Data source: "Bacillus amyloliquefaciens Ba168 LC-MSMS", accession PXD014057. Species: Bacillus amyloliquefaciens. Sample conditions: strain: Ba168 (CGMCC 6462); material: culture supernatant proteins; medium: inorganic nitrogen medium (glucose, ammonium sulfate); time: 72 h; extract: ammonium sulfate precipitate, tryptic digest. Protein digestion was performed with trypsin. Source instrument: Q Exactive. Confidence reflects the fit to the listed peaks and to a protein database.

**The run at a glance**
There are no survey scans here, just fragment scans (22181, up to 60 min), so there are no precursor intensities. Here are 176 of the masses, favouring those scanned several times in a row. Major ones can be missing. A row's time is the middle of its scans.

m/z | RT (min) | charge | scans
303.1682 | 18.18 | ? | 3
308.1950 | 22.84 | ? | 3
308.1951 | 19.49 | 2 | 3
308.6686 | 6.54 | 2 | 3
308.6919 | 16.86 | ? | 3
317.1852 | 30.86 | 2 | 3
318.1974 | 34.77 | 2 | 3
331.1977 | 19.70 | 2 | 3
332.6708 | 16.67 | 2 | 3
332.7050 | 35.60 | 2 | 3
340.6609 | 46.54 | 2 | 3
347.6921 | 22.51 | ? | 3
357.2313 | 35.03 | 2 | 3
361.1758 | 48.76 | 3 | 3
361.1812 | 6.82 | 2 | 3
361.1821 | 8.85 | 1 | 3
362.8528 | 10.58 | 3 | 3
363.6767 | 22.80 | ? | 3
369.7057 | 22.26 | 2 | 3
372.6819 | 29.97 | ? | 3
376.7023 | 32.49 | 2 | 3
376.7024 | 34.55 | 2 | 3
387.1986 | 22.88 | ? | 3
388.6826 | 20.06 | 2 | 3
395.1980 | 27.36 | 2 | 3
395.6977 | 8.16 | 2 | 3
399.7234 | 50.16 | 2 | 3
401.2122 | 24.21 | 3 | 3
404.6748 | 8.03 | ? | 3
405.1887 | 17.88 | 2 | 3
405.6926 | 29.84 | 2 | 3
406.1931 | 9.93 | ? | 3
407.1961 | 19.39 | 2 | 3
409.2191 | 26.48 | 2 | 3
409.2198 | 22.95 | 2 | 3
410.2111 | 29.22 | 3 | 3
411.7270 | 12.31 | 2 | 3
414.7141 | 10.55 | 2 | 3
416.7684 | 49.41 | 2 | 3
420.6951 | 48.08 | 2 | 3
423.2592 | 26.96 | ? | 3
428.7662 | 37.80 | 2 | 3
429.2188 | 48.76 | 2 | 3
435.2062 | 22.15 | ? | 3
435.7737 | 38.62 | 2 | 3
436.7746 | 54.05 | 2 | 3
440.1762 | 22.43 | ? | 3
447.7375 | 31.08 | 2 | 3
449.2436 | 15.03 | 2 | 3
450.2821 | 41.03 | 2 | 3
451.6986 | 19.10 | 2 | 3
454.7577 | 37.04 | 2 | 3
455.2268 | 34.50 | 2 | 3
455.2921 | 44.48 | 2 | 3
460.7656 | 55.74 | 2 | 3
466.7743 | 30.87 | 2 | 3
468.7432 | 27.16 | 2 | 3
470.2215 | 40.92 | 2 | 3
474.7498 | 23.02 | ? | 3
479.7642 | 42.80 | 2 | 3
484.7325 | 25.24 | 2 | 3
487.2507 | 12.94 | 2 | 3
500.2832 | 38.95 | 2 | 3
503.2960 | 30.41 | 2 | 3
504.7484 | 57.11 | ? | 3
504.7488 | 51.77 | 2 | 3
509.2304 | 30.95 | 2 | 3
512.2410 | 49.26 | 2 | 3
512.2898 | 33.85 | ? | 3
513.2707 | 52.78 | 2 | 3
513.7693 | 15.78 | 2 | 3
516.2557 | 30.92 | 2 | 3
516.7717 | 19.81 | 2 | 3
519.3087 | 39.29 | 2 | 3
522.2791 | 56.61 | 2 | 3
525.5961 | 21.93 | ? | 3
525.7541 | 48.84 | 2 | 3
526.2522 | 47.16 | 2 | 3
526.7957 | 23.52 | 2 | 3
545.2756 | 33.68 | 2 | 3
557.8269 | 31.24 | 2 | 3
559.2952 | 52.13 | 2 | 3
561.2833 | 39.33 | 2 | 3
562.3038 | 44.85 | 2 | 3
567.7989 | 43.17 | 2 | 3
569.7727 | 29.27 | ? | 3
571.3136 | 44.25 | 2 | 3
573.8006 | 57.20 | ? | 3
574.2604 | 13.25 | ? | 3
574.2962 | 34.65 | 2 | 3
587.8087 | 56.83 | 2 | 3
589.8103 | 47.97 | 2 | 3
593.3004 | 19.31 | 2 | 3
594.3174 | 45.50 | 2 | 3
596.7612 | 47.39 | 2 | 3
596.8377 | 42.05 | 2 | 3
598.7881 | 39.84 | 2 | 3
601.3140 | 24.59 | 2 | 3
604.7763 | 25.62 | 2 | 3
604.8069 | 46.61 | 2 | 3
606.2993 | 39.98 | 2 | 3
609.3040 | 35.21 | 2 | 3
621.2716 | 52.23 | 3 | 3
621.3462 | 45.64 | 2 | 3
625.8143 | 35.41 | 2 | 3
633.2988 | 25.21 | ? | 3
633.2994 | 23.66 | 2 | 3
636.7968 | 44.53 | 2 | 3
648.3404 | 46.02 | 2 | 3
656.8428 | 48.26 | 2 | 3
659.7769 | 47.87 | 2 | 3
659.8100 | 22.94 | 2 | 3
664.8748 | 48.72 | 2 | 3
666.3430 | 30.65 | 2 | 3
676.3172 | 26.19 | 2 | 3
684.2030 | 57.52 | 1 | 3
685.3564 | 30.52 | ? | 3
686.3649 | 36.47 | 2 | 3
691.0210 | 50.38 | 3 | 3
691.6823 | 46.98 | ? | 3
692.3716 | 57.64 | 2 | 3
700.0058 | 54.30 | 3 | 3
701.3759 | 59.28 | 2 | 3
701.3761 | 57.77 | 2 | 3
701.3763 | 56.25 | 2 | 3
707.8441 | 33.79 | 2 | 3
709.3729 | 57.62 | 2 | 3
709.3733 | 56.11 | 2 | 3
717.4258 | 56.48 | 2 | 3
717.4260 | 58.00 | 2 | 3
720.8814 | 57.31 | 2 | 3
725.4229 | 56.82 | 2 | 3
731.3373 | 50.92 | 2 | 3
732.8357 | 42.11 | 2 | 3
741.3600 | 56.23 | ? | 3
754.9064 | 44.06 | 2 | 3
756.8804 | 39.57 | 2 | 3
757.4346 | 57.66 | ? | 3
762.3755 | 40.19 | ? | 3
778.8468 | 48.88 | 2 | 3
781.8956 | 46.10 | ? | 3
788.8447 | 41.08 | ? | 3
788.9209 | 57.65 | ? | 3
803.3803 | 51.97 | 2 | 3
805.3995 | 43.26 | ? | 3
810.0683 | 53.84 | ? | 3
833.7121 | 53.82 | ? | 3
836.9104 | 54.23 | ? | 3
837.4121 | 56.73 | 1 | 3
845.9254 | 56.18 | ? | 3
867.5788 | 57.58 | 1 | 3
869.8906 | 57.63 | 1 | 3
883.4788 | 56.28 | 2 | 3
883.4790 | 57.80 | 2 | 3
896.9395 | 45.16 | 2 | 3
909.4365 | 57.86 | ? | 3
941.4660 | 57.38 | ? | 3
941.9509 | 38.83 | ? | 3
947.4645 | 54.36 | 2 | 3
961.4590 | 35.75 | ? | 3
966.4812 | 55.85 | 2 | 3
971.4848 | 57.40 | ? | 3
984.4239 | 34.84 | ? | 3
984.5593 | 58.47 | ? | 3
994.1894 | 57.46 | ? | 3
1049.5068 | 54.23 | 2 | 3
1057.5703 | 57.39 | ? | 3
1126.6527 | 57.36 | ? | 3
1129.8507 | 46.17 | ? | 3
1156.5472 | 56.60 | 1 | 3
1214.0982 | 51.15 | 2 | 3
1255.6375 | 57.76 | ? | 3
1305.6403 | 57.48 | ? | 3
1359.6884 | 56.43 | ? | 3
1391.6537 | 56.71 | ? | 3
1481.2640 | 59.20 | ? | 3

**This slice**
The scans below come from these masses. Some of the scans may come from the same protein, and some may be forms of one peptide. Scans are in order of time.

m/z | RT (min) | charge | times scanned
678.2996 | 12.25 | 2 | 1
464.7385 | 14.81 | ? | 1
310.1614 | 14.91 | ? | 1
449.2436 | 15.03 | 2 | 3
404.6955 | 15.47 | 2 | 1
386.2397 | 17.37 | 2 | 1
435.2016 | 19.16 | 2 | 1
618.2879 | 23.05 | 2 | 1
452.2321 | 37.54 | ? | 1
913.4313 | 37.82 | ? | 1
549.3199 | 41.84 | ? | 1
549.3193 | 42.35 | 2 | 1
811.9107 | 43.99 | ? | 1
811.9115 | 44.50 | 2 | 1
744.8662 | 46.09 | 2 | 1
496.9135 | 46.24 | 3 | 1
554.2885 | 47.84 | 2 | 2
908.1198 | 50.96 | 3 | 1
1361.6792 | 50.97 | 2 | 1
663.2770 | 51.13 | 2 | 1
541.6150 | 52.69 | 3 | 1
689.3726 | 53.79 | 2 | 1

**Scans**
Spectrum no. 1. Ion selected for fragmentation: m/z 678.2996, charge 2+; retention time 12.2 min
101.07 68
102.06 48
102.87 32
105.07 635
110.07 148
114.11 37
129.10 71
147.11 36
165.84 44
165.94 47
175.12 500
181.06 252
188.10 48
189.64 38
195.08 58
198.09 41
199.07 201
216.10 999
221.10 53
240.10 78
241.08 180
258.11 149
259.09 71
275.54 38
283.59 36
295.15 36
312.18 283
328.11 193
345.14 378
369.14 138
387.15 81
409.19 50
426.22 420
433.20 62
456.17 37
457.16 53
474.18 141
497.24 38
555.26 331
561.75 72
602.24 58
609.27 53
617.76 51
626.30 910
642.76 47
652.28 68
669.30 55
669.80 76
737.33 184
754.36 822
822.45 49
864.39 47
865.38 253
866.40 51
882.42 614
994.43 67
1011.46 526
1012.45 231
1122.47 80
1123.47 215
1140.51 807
Candidate: SQEEQQAENHR
Estimated confidence: 0.99
From: GTP pyrophosphokinase (BKP66_12310, A0AAP7N5D0)
Assigned peaks: 175.12 [y1], 312.18 [y2], 426.22 [y3], 555.26 [y4], 626.30 [y5], 754.36 [y6], 882.42 [y7], 1011.46 [y8], 1140.51 [y9], 216.10 [b2], 345.14 [b3], 474.18 [b4], 602.24 [b5], 295.15 [y2-NH3], 409.19 [y3-NH3], 609.27 [y5-NH3], 737.33 [y6-NH3], 433.20 [y7-NH3++], 994.43 [y8-NH3], 1123.47 [y9-NH3], 561.75 [y9-H2O++], 198.09 [b2-H2O], 199.07 [b2-NH3], 328.11 [b3-NH3], 457.16 [b4-NH3], 188.10 [a2], 240.10 [QE-H2O internal], 241.08 [EE-H2O internal], 258.11 [QE internal], 259.09 [EE internal], 369.14 [QEE-H2O internal], 387.15 [QEE internal], 101.07 [Imm-Q], 102.06 [Imm-E], 110.07 [Imm-H]

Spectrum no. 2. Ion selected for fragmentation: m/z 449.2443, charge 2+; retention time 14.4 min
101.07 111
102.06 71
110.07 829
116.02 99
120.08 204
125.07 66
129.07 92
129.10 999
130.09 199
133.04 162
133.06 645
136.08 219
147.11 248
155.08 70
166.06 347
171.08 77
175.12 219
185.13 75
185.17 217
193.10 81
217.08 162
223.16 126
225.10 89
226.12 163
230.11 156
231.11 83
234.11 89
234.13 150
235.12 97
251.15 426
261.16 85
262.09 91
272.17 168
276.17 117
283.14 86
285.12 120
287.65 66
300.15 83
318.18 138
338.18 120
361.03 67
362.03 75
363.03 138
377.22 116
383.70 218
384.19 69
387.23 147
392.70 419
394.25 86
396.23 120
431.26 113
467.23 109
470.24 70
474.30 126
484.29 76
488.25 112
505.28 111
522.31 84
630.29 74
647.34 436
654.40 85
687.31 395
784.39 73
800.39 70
Candidate: IHSEIGNK
Estimated confidence: 0.99
From: GTP pyrophosphokinase (BKP66_12310, A0AAP7N5D0)
Assigned peaks: 147.11 [y1], 261.16 [y2], 318.18 [y3], 431.26 [y4], 647.34 [y6], 784.39 [y7], 392.70 [y7++], 251.15 [b2], 338.18 [b3], 467.23 [b4], 129.10 [y1-H2O], 130.09 [y1-NH3], 383.70 [y7-H2O++], 384.19 [y7-NH3++], 223.16 [a2], 102.06 [Imm-E], 110.07 [Imm-H]

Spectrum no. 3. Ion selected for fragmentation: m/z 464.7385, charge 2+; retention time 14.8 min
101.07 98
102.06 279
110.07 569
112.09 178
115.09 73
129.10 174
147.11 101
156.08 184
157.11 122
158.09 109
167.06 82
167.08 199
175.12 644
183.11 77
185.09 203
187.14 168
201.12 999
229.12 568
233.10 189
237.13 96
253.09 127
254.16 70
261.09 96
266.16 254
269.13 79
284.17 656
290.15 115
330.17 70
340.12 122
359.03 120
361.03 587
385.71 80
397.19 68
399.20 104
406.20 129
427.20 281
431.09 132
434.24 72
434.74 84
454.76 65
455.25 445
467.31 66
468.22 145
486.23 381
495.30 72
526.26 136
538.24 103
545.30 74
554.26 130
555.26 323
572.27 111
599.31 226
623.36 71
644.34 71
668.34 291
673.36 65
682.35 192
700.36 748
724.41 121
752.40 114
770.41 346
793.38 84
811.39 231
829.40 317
Candidate: VETLSDHK
Estimated confidence: 0.99
From: Thiol peroxidase (tpx, A0A9Q3QH99)
Assigned peaks: 147.11 [y1], 284.17 [y2], 399.20 [y3], 486.23 [y4], 599.31 [y5], 700.36 [y6], 829.40 [y7], 229.12 [b2], 330.17 [b3], 129.10 [y1-H2O], 266.16 [y2-H2O], 468.22 [y4-H2O], 682.35 [y6-H2O], 811.39 [y7-H2O], 406.20 [y7-H2O++], 201.12 [a2], 253.09 [DH internal], 340.12 [SDH internal], 102.06 [Imm-E], 110.07 [Imm-H]
Looks chimeric with: RPQLQER, charge 2, m/z 463.76; its peaks: 175.12 [y1], 254.16 [b2], 495.30 [b4], 545.30 [y4], 623.36 [b5], 673.36 [y5], 752.40 [b6], 770.41 [y6]

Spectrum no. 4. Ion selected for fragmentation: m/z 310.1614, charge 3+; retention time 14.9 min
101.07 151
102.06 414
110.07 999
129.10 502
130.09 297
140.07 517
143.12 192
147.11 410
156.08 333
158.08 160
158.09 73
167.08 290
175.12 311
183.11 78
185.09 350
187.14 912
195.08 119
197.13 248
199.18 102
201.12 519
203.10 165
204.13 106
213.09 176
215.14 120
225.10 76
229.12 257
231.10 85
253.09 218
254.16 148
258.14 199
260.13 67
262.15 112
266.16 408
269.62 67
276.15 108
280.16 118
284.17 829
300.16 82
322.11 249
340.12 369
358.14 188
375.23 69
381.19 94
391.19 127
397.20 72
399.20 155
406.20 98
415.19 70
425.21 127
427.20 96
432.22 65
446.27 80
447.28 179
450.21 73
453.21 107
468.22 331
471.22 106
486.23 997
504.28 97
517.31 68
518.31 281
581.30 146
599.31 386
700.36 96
The same neutral mass as scan 3, at another charge and at about the same time. Recurring here: that scan's b2, y1, y2, y3, y4, y5 and y6.
Candidate: VETLSDHK
Estimated confidence: 0.99
From: Thiol peroxidase (tpx, A0A9Q3QH99)
Assigned peaks: 147.11 [y1], 284.17 [y2], 399.20 [y3], 486.23 [y4], 599.31 [y5], 300.16 [y5++], 700.36 [y6], 229.12 [b2], 129.10 [y1-H2O], 130.09 [y1-NH3], 266.16 [y2-H2O], 381.19 [y3-H2O], 468.22 [y4-H2O], 581.30 [y5-H2O], 406.20 [y7-H2O++], 201.12 [a2], 322.11 [SDH-H2O internal], 340.12 [SDH internal], 453.21 [LSDH internal], 102.06 [Imm-E], 110.07 [Imm-H]

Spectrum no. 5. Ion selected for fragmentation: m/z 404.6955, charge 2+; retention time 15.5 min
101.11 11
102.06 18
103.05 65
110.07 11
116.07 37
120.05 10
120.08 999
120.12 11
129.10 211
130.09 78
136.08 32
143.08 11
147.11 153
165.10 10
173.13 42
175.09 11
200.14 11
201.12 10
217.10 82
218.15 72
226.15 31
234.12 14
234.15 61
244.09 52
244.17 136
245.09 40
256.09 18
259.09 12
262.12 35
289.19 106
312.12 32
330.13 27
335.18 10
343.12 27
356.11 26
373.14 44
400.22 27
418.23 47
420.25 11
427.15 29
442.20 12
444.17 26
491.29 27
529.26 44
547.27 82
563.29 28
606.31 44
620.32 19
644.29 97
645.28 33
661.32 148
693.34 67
Candidate: FNEEAAK
Estimated confidence: 0.99
From: Thiol peroxidase (tpx, A0A9Q3QH99)
Assigned peaks: 147.11 [y1], 218.15 [y2], 289.19 [y3], 418.23 [y4], 547.27 [y5], 661.32 [y6], 262.12 [b2], 129.10 [y1-H2O], 130.09 [y1-NH3], 200.14 [y2-H2O], 201.12 [y2-NH3], 400.22 [y4-H2O], 529.26 [y5-H2O], 644.29 [y6-NH3], 245.09 [b2-NH3], 234.12 [a2], 143.08 [AA internal], 244.09 [NE internal], 259.09 [EE internal], 312.12 [EEA-H2O internal], 330.13 [EEA internal], 373.14 [NEE internal], 444.17 [NEEA internal], 101.11 [Imm-K], 102.06 [Imm-E], 120.08 [Imm-F]

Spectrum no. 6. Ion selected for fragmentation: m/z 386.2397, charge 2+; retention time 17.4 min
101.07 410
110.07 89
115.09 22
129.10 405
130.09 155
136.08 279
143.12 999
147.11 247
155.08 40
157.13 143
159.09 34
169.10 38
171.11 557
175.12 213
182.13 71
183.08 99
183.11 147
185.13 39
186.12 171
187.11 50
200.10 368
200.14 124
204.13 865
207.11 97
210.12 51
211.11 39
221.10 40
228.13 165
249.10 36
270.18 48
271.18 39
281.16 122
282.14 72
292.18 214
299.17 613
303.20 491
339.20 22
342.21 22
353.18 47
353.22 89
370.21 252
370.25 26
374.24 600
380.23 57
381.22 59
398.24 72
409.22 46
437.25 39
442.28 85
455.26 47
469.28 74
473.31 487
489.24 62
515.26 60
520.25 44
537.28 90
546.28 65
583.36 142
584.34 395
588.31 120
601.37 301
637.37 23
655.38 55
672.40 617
Candidate: VAQVAVGK
Estimated confidence: 0.99
From: UDP-glucose 4-epimerase (galE, A0AAP4DHR6)
Assigned peaks: 147.11 [y1], 204.13 [y2], 303.20 [y3], 374.24 [y4], 473.31 [y5], 601.37 [y6], 672.40 [y7], 171.11 [b2], 299.17 [b3], 398.24 [b4], 469.28 [b5], 129.10 [y1-H2O], 130.09 [y1-NH3], 186.12 [y2-H2O], 187.11 [y2-NH3], 584.34 [y6-NH3], 655.38 [y7-NH3], 281.16 [b3-H2O], 282.14 [b3-NH3], 380.23 [b4-H2O], 381.22 [b4-NH3], 143.12 [a2], 271.18 [a3], 370.25 [a4], 200.10 [AQ internal], 200.14 [QV-CO internal], 228.13 [QV internal], 270.18 [VAV internal], 370.21 [AQVA internal], 101.07 [Imm-Q]

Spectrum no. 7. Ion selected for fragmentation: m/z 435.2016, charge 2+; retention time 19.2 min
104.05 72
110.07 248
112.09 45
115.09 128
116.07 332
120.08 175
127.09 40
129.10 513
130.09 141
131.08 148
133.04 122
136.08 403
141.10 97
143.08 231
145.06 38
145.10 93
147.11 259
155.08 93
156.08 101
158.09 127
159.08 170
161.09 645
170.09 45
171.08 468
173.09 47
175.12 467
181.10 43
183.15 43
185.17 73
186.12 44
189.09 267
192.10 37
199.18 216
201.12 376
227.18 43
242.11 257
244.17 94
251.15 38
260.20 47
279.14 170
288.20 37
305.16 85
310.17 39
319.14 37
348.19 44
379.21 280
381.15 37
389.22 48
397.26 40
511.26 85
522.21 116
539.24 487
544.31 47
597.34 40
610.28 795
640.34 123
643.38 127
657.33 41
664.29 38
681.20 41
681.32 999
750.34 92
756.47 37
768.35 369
Candidate: TSAAC[Carbamidomethyl]GFR
Estimated confidence: 0.99
From: Prespore-specific transcriptional regulator RsfA (BKP66_07125, A0AAP7N798)
Assigned peaks: 175.12 [y1], 379.21 [y3], 539.24 [y4], 610.28 [y5], 681.32 [y6], 768.35 [y7], 189.09 [b2], 158.09 [y1-NH3], 305.16 [y2-NH3], 522.21 [y4-NH3], 664.29 [y6-NH3], 750.34 [y7-H2O], 171.08 [b2-H2O], 242.11 [b3-H2O], 161.09 [a2], 115.09 [AA-CO internal], 131.08 [SA-CO internal], 143.08 [AA internal], 159.08 [SA internal], 112.09 [Imm-R-NH3], 120.08 [Imm-F], 133.04 [Imm-C(cam)]

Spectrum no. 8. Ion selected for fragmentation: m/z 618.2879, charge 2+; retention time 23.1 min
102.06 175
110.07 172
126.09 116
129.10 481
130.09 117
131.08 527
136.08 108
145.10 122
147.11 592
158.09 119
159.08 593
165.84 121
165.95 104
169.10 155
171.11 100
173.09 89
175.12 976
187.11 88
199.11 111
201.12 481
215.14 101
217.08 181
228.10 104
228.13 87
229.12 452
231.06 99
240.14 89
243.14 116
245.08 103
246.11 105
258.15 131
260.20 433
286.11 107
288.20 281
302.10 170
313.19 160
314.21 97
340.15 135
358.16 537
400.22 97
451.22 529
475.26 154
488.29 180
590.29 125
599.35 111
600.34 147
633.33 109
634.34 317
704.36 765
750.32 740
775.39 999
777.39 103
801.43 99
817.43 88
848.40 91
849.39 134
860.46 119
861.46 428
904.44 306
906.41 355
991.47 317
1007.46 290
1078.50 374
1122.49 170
Candidate: IDTGVC[Carbamidomethyl]DAQTR
Estimated confidence: 0.99
From: Thiol peroxidase (tpx, A0A9Q3QH99)
Assigned peaks: 175.12 [y1], 475.26 [y4], 590.29 [y5], 750.32 [y6], 849.39 [y7], 906.41 [y8], 1007.46 [y9], 1122.49 [y10], 229.12 [b2], 158.09 [y1-NH3], 201.12 [a2], 240.14 [TGV-H2O internal], 258.15 [TGV internal]

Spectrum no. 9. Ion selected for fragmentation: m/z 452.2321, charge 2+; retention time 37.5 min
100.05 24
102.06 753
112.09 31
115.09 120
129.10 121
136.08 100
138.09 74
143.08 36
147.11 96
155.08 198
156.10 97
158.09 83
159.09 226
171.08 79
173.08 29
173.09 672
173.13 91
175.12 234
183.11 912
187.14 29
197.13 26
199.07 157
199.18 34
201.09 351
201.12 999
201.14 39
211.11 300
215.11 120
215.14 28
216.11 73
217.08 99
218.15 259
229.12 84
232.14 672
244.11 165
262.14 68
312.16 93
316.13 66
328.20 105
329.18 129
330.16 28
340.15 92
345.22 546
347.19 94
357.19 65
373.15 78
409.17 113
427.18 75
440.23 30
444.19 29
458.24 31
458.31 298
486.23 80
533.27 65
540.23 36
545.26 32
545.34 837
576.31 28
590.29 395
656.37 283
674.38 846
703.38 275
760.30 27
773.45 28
Candidate: AELGWEAK
Estimated confidence: 0.95
From: UDP-glucose 4-epimerase (galE, A0AAP4DHR6)
Assigned peaks: 147.11 [y1], 218.15 [y2], 347.19 [y3], 533.27 [y4], 590.29 [y5], 703.38 [y6], 201.09 [b2], 129.10 [y1-H2O], 201.12 [y2-NH3], 329.18 [y3-H2O], 330.16 [y3-NH3], 173.09 [a2], 357.19 [LGW internal], 373.15 [GWE internal], 444.19 [GWEA internal], 486.23 [ELGW internal], 102.06 [Imm-E], 159.09 [Imm-W]

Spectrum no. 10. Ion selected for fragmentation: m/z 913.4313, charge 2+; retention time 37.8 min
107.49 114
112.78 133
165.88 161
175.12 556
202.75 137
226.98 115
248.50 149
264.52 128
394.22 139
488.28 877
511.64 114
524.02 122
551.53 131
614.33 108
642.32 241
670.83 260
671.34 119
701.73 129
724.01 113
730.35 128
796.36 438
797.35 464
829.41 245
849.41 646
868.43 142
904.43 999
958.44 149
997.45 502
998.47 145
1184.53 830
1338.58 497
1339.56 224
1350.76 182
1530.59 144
Candidate: ENLERPEEPEDELAR
Estimated confidence: 0.90
From: YqzL family protein (BKP66_12870, A0A1Y0XHA9)
Assigned peaks: 175.12 [y1], 488.28 [y4], 829.41 [y7], 958.44 [y8], 1184.53 [y10], 670.83 [y11++], 642.32 [b5], 868.43 [b7], 997.45 [b8], 1338.58 [b11], 904.43 [parent-H2O++]

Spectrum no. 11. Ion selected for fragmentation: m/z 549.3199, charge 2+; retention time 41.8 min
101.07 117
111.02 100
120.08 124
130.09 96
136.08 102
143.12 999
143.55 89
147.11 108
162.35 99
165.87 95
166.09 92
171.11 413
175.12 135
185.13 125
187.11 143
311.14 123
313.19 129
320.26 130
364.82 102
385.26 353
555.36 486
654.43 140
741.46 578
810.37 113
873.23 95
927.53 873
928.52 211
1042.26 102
Candidate: AVGESVAVPLR
Estimated confidence: 0.99
From: UDP-glucose 4-epimerase (galE, A0AAP4DHR6)
Assigned peaks: 175.12 [y1], 385.26 [y3], 555.36 [y5], 654.43 [y6], 741.46 [y7], 927.53 [y9], 171.11 [b2], 143.12 [a2], 187.11 [SV internal]

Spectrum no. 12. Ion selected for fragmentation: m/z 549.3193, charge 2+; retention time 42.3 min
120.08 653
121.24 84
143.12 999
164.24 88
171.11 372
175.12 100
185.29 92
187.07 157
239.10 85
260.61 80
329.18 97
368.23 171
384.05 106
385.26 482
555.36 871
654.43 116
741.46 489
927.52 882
The same precursor as scan 11. Recurring here: scan 11's b2, y1, y3, y5, y6, y7 and y9.
Candidate: AVGESVAVPLR
Estimated confidence: 0.99
From: UDP-glucose 4-epimerase (galE, A0AAP4DHR6)
Assigned peaks: 175.12 [y1], 385.26 [y3], 555.36 [y5], 654.43 [y6], 741.46 [y7], 927.52 [y9], 171.11 [b2], 368.23 [y3-NH3], 143.12 [a2], 187.07 [GE internal]

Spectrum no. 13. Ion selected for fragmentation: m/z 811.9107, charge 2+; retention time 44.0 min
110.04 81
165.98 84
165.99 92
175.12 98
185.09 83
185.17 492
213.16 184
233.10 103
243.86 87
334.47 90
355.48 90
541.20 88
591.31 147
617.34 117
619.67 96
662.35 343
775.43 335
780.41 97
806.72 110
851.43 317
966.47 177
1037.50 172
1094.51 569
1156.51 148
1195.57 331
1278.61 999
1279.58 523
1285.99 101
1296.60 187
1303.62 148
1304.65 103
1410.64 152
Candidate: VLNTTGADAYNLGTGR
Estimated confidence: 0.99
From: UDP-glucose 4-epimerase (galE, A0AAP4DHR6)
Assigned peaks: 175.12 [y1], 617.34 [y6], 780.41 [y7], 851.43 [y8], 966.47 [y9], 1037.50 [y10], 1094.51 [y11], 1195.57 [y12], 1296.60 [y13], 1410.64 [y14], 213.16 [b2], 1278.61 [y13-H2O], 1279.58 [y13-NH3], 185.17 [a2]

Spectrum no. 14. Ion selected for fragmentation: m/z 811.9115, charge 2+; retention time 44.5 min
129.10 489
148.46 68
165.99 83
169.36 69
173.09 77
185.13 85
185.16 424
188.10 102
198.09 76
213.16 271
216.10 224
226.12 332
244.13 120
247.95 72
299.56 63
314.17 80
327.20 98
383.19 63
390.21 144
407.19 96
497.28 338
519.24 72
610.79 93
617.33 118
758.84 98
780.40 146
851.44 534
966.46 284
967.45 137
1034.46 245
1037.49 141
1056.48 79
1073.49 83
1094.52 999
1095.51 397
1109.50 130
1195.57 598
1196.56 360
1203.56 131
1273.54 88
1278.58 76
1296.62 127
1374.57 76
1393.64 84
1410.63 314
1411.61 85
The same precursor as scan 13. The peaks in common include that scan's y6, y7, y8, y9, y10, y11, y12 and y13.
Candidate: VLNTTGADAYNLGTGR
Estimated confidence: 0.99
From: UDP-glucose 4-epimerase (galE, A0AAP4DHR6)
Assigned peaks: 390.21 [y4], 617.33 [y6], 780.40 [y7], 851.44 [y8], 966.46 [y9], 1037.49 [y10], 1094.52 [y11], 1195.57 [y12], 1296.62 [y13], 213.16 [b2], 327.20 [b3], 1278.58 [y13-H2O], 1393.64 [y14-NH3], 185.16 [a2], 188.10 [NT-CO internal], 198.09 [NT-H2O internal], 216.10 [NT internal]

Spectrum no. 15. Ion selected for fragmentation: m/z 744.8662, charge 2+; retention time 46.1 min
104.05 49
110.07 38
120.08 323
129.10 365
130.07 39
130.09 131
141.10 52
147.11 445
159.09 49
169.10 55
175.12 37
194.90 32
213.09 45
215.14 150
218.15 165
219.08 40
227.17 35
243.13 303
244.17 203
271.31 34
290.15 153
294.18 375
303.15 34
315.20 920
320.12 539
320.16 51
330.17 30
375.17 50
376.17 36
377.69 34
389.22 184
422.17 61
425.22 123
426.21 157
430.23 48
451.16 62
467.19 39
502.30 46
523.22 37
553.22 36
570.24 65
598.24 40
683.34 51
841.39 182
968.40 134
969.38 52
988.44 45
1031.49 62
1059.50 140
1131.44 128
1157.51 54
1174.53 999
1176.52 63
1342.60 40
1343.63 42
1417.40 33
Candidate: RPGDIAAC[Carbamidomethyl]FADPAK
Estimated confidence: 0.90
From: UDP-glucose 4-epimerase (galE, A0AAP4DHR6)
Assigned peaks: 147.11 [y1], 218.15 [y2], 315.20 [y3], 430.23 [y4], 426.21 [b4], 841.39 [b8], 1059.50 [b10], 1174.53 [b11], 1342.60 [b13], 129.10 [y1-H2O], 130.09 [y1-NH3], 1157.51 [b11-NH3], 141.10 [PA-CO internal], 169.10 [PA internal], 213.09 [DP internal], 120.08 [Imm-F]

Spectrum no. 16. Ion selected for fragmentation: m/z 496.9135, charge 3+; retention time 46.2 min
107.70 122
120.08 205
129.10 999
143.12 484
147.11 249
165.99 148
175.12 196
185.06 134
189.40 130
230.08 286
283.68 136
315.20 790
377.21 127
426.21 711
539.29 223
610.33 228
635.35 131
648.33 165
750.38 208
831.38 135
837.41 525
The same neutral mass as scan 15, at another charge and at about the same time. The peaks in common include that scan's b4, y1 and y3.
Candidate: RPGDIAAC[Carbamidomethyl]FADPAK
Estimated confidence: 0.90
From: UDP-glucose 4-epimerase (galE, A0AAP4DHR6)
Assigned peaks: 147.11 [y1], 315.20 [y3], 648.33 [y6], 426.21 [b4], 539.29 [b5], 610.33 [b6], 129.10 [y1-H2O], 120.08 [Imm-F]

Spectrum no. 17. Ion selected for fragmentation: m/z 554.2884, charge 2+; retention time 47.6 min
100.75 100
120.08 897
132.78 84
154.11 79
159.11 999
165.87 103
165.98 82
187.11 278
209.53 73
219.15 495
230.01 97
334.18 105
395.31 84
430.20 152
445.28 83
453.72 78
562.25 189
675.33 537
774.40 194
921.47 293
Candidate: SVFVLDQDGK
Estimated confidence: 0.90
From: Thiol peroxidase (tpx, A0A9Q3QH99)
Assigned peaks: 562.25 [y5], 675.33 [y6], 774.40 [y7], 921.47 [y8], 187.11 [b2], 334.18 [b3], 430.20 [y4-NH3], 159.11 [a2], 120.08 [Imm-F]

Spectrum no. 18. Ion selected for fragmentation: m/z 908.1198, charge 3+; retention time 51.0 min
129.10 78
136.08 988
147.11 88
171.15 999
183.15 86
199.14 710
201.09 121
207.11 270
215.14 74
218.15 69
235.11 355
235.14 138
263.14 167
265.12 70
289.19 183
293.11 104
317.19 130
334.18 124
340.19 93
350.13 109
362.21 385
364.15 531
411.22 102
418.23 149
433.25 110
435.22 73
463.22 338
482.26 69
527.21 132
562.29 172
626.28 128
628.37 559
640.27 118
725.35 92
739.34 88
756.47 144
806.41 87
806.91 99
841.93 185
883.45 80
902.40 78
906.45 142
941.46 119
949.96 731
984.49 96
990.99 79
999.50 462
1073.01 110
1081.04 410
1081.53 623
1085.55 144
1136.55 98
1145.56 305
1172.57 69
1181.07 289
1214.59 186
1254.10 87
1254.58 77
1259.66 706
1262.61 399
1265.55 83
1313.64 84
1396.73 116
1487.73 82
Candidate: VVYAEYVSEATNHPNYEKPIEAAK
Estimated confidence: 0.99
From: Thiol peroxidase (tpx, A0A9Q3QH99)
Assigned peaks: 147.11 [y1], 218.15 [y2], 289.19 [y3], 418.23 [y4], 628.37 [y6], 756.47 [y7], 1259.66 [y11], 1396.73 [y12], 806.41 [y14++], 841.93 [y15++], 906.45 [y16++], 949.96 [y17++], 999.50 [y18++], 1081.04 [y19++], 1145.56 [y20++], 1181.07 [y21++], 1262.61 [y22++], 199.14 [b2], 362.21 [b3], 433.25 [b4], 562.29 [b5], 725.35 [b6], 129.10 [y1-H2O], 941.46 [y17-NH3++], 990.99 [y18-NH3++], 1136.55 [y20-H2O++], 1172.57 [y21-NH3++], 1254.10 [y22-NH3++], 171.15 [a2], 201.09 [AE internal], 207.11 [YA-CO internal], 235.11 [YA internal], 235.14 [VY-CO internal], 263.14 [VY internal], 265.12 [EY-CO internal], 293.11 [EY internal], 334.18 [VYA internal], 340.19 [PIE internal], 364.15 [YAE internal], 411.22 [PIEA internal], 463.22 [VYAE internal], 482.26 [PIEAA internal], 527.21 [YAEY internal], 136.08 [Imm-Y], 806.91 [y14++ iso1], 1081.53 [y19++ iso1]
Looks chimeric with: LTISSVETTTSGQYTVK, charge 2, m/z 907.97; its peaks: 215.14 [b2], 883.45 [y8], 1085.55 [y10], 1214.59 [y11], 1487.73 [y14]

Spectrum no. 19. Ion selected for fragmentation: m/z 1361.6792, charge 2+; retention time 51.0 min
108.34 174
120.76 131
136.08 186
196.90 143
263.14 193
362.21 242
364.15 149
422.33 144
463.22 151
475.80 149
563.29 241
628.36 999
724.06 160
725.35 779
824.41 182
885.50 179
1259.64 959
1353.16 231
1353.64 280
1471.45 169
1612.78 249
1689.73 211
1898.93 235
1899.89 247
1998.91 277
The same neutral mass as scan 18, at another charge and at about the same time. The peaks in common include scan 18's b3, b6, y6 and y11.
Candidate: VVYAEYVSEATNHPNYEKPIEAAK
Estimated confidence: 0.90
From: Thiol peroxidase (tpx, A0A9Q3QH99)
Assigned peaks: 628.36 [y6], 885.50 [y8], 1259.64 [y11], 1898.93 [y17], 362.21 [b3], 725.35 [b6], 824.41 [b7], 1353.16 [parent-NH3++], 263.14 [VY internal], 364.15 [YAE internal], 136.08 [Imm-Y]

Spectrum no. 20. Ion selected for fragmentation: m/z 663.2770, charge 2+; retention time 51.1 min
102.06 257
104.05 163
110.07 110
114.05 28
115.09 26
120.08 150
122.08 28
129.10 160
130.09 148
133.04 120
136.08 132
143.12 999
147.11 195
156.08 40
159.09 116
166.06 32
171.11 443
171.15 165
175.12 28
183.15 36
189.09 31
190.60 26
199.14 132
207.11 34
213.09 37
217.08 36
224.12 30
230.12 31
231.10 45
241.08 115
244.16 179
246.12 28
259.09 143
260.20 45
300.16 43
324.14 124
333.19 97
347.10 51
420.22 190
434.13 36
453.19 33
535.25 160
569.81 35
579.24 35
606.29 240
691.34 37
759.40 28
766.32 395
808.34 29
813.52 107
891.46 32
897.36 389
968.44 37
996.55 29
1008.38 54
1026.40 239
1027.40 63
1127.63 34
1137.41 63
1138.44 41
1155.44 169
Candidate: GLEEMC[Carbamidomethyl]ADSWK
Estimated confidence: 0.99
From: UDP-glucose 4-epimerase (galE, A0AAP4DHR6)
Assigned peaks: 147.11 [y1], 333.19 [y2], 420.22 [y3], 535.25 [y4], 606.29 [y5], 766.32 [y6], 897.36 [y7], 1026.40 [y8], 1155.44 [y9], 171.11 [b2], 300.16 [b3], 129.10 [y1-H2O], 130.09 [y1-NH3], 143.12 [a2], 231.10 [EE-CO internal], 241.08 [EE-H2O internal], 259.09 [EE internal], 347.10 [C[Carbamidomethyl]AD internal], 102.06 [Imm-E], 104.05 [Imm-M], 133.04 [Imm-C(cam)], 159.09 [Imm-W]

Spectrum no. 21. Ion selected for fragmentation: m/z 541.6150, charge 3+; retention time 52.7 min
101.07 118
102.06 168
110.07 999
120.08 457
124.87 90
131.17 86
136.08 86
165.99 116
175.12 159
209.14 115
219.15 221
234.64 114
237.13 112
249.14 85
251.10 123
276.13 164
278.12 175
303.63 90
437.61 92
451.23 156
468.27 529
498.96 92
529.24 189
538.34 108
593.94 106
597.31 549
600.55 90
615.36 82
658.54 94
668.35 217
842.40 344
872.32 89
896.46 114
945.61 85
Candidate: DYIHVVDLAEGHVR
Estimated confidence: 0.99
From: UDP-glucose 4-epimerase (galE, A0AAP4DHR6)
Assigned peaks: 175.12 [y1], 468.27 [y4], 234.64 [y4++], 597.31 [y5], 668.35 [y6], 896.46 [y8], 529.24 [b4], 842.40 [b7], 251.10 [a2], 209.14 [HV-CO internal], 237.13 [HV internal], 451.23 [HVVD internal], 102.06 [Imm-E], 110.07 [Imm-H], 136.08 [Imm-Y]

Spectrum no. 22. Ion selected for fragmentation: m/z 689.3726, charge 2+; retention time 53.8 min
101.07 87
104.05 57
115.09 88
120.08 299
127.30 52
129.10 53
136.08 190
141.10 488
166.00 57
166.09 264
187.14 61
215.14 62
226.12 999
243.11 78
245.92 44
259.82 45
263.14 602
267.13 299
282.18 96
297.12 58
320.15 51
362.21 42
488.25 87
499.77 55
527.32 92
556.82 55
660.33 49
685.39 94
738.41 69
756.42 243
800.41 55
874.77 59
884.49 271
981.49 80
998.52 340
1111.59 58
Candidate: no confident match

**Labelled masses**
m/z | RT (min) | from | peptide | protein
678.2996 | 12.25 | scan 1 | SQEEQQAENHR | GTP pyrophosphokinase (A0AAP7N5D0)
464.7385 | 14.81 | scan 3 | VETLSDHK | tpx
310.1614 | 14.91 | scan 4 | VETLSDHK | tpx
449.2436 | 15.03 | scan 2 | IHSEIGNK | GTP pyrophosphokinase (A0AAP7N5D0)
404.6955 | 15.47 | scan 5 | FNEEAAK | tpx
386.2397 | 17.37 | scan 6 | VAQVAVGK | galE
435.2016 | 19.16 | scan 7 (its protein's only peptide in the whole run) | TSAAC[Carbamidomethyl]GFR | Prespore-specific transcriptional regulator RsfA (A0AAP7N798) (rests on one peptide)
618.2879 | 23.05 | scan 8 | IDTGVC[Carbamidomethyl]DAQTR | tpx
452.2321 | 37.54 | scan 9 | AELGWEAK | galE
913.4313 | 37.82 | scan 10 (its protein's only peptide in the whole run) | ENLERPEEPEDELAR | YqzL family protein (A0A1Y0XHA9) (rests on one peptide)
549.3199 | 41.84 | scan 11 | AVGESVAVPLR | galE
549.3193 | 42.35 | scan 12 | AVGESVAVPLR | galE
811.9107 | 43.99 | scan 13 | VLNTTGADAYNLGTGR | galE
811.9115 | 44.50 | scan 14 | VLNTTGADAYNLGTGR | galE
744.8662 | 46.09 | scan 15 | RPGDIAAC[Carbamidomethyl]FADPAK | galE
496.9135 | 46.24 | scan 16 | RPGDIAAC[Carbamidomethyl]FADPAK | galE
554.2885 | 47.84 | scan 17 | SVFVLDQDGK | tpx
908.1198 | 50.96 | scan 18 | VVYAEYVSEATNHPNYEKPIEAAK | tpx
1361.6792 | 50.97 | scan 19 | VVYAEYVSEATNHPNYEKPIEAAK | tpx
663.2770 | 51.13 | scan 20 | GLEEMC[Carbamidomethyl]ADSWK | galE
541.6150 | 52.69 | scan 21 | DYIHVVDLAEGHVR | galE
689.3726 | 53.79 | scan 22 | no label | -

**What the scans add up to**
- Scans 1 and 2: 2 peptides of GTP pyrophosphokinase (BKP66_12310, A0AAP7N5D0). These scans cover residues 115-125 and 419-426 of its 734 residues.
- Scans 3, 4, 5, 8, 17, 18 and 19: 5 peptides of Thiol peroxidase (tpx, A0A9Q3QH99). These scans cover residues 55-65, 67-73, 102-109 and 130-163 of its 167 residues.
- Scans 6, 9, 11, 12, 13, 14, 15, 16, 20 and 21: 7 peptides of UDP-glucose 4-epimerase (galE, A0AAP4DHR6). These scans cover residues 85-95, 203-210, 231-244, 249-264, 291-304, 307-314 and 316-326 of its 338 residues.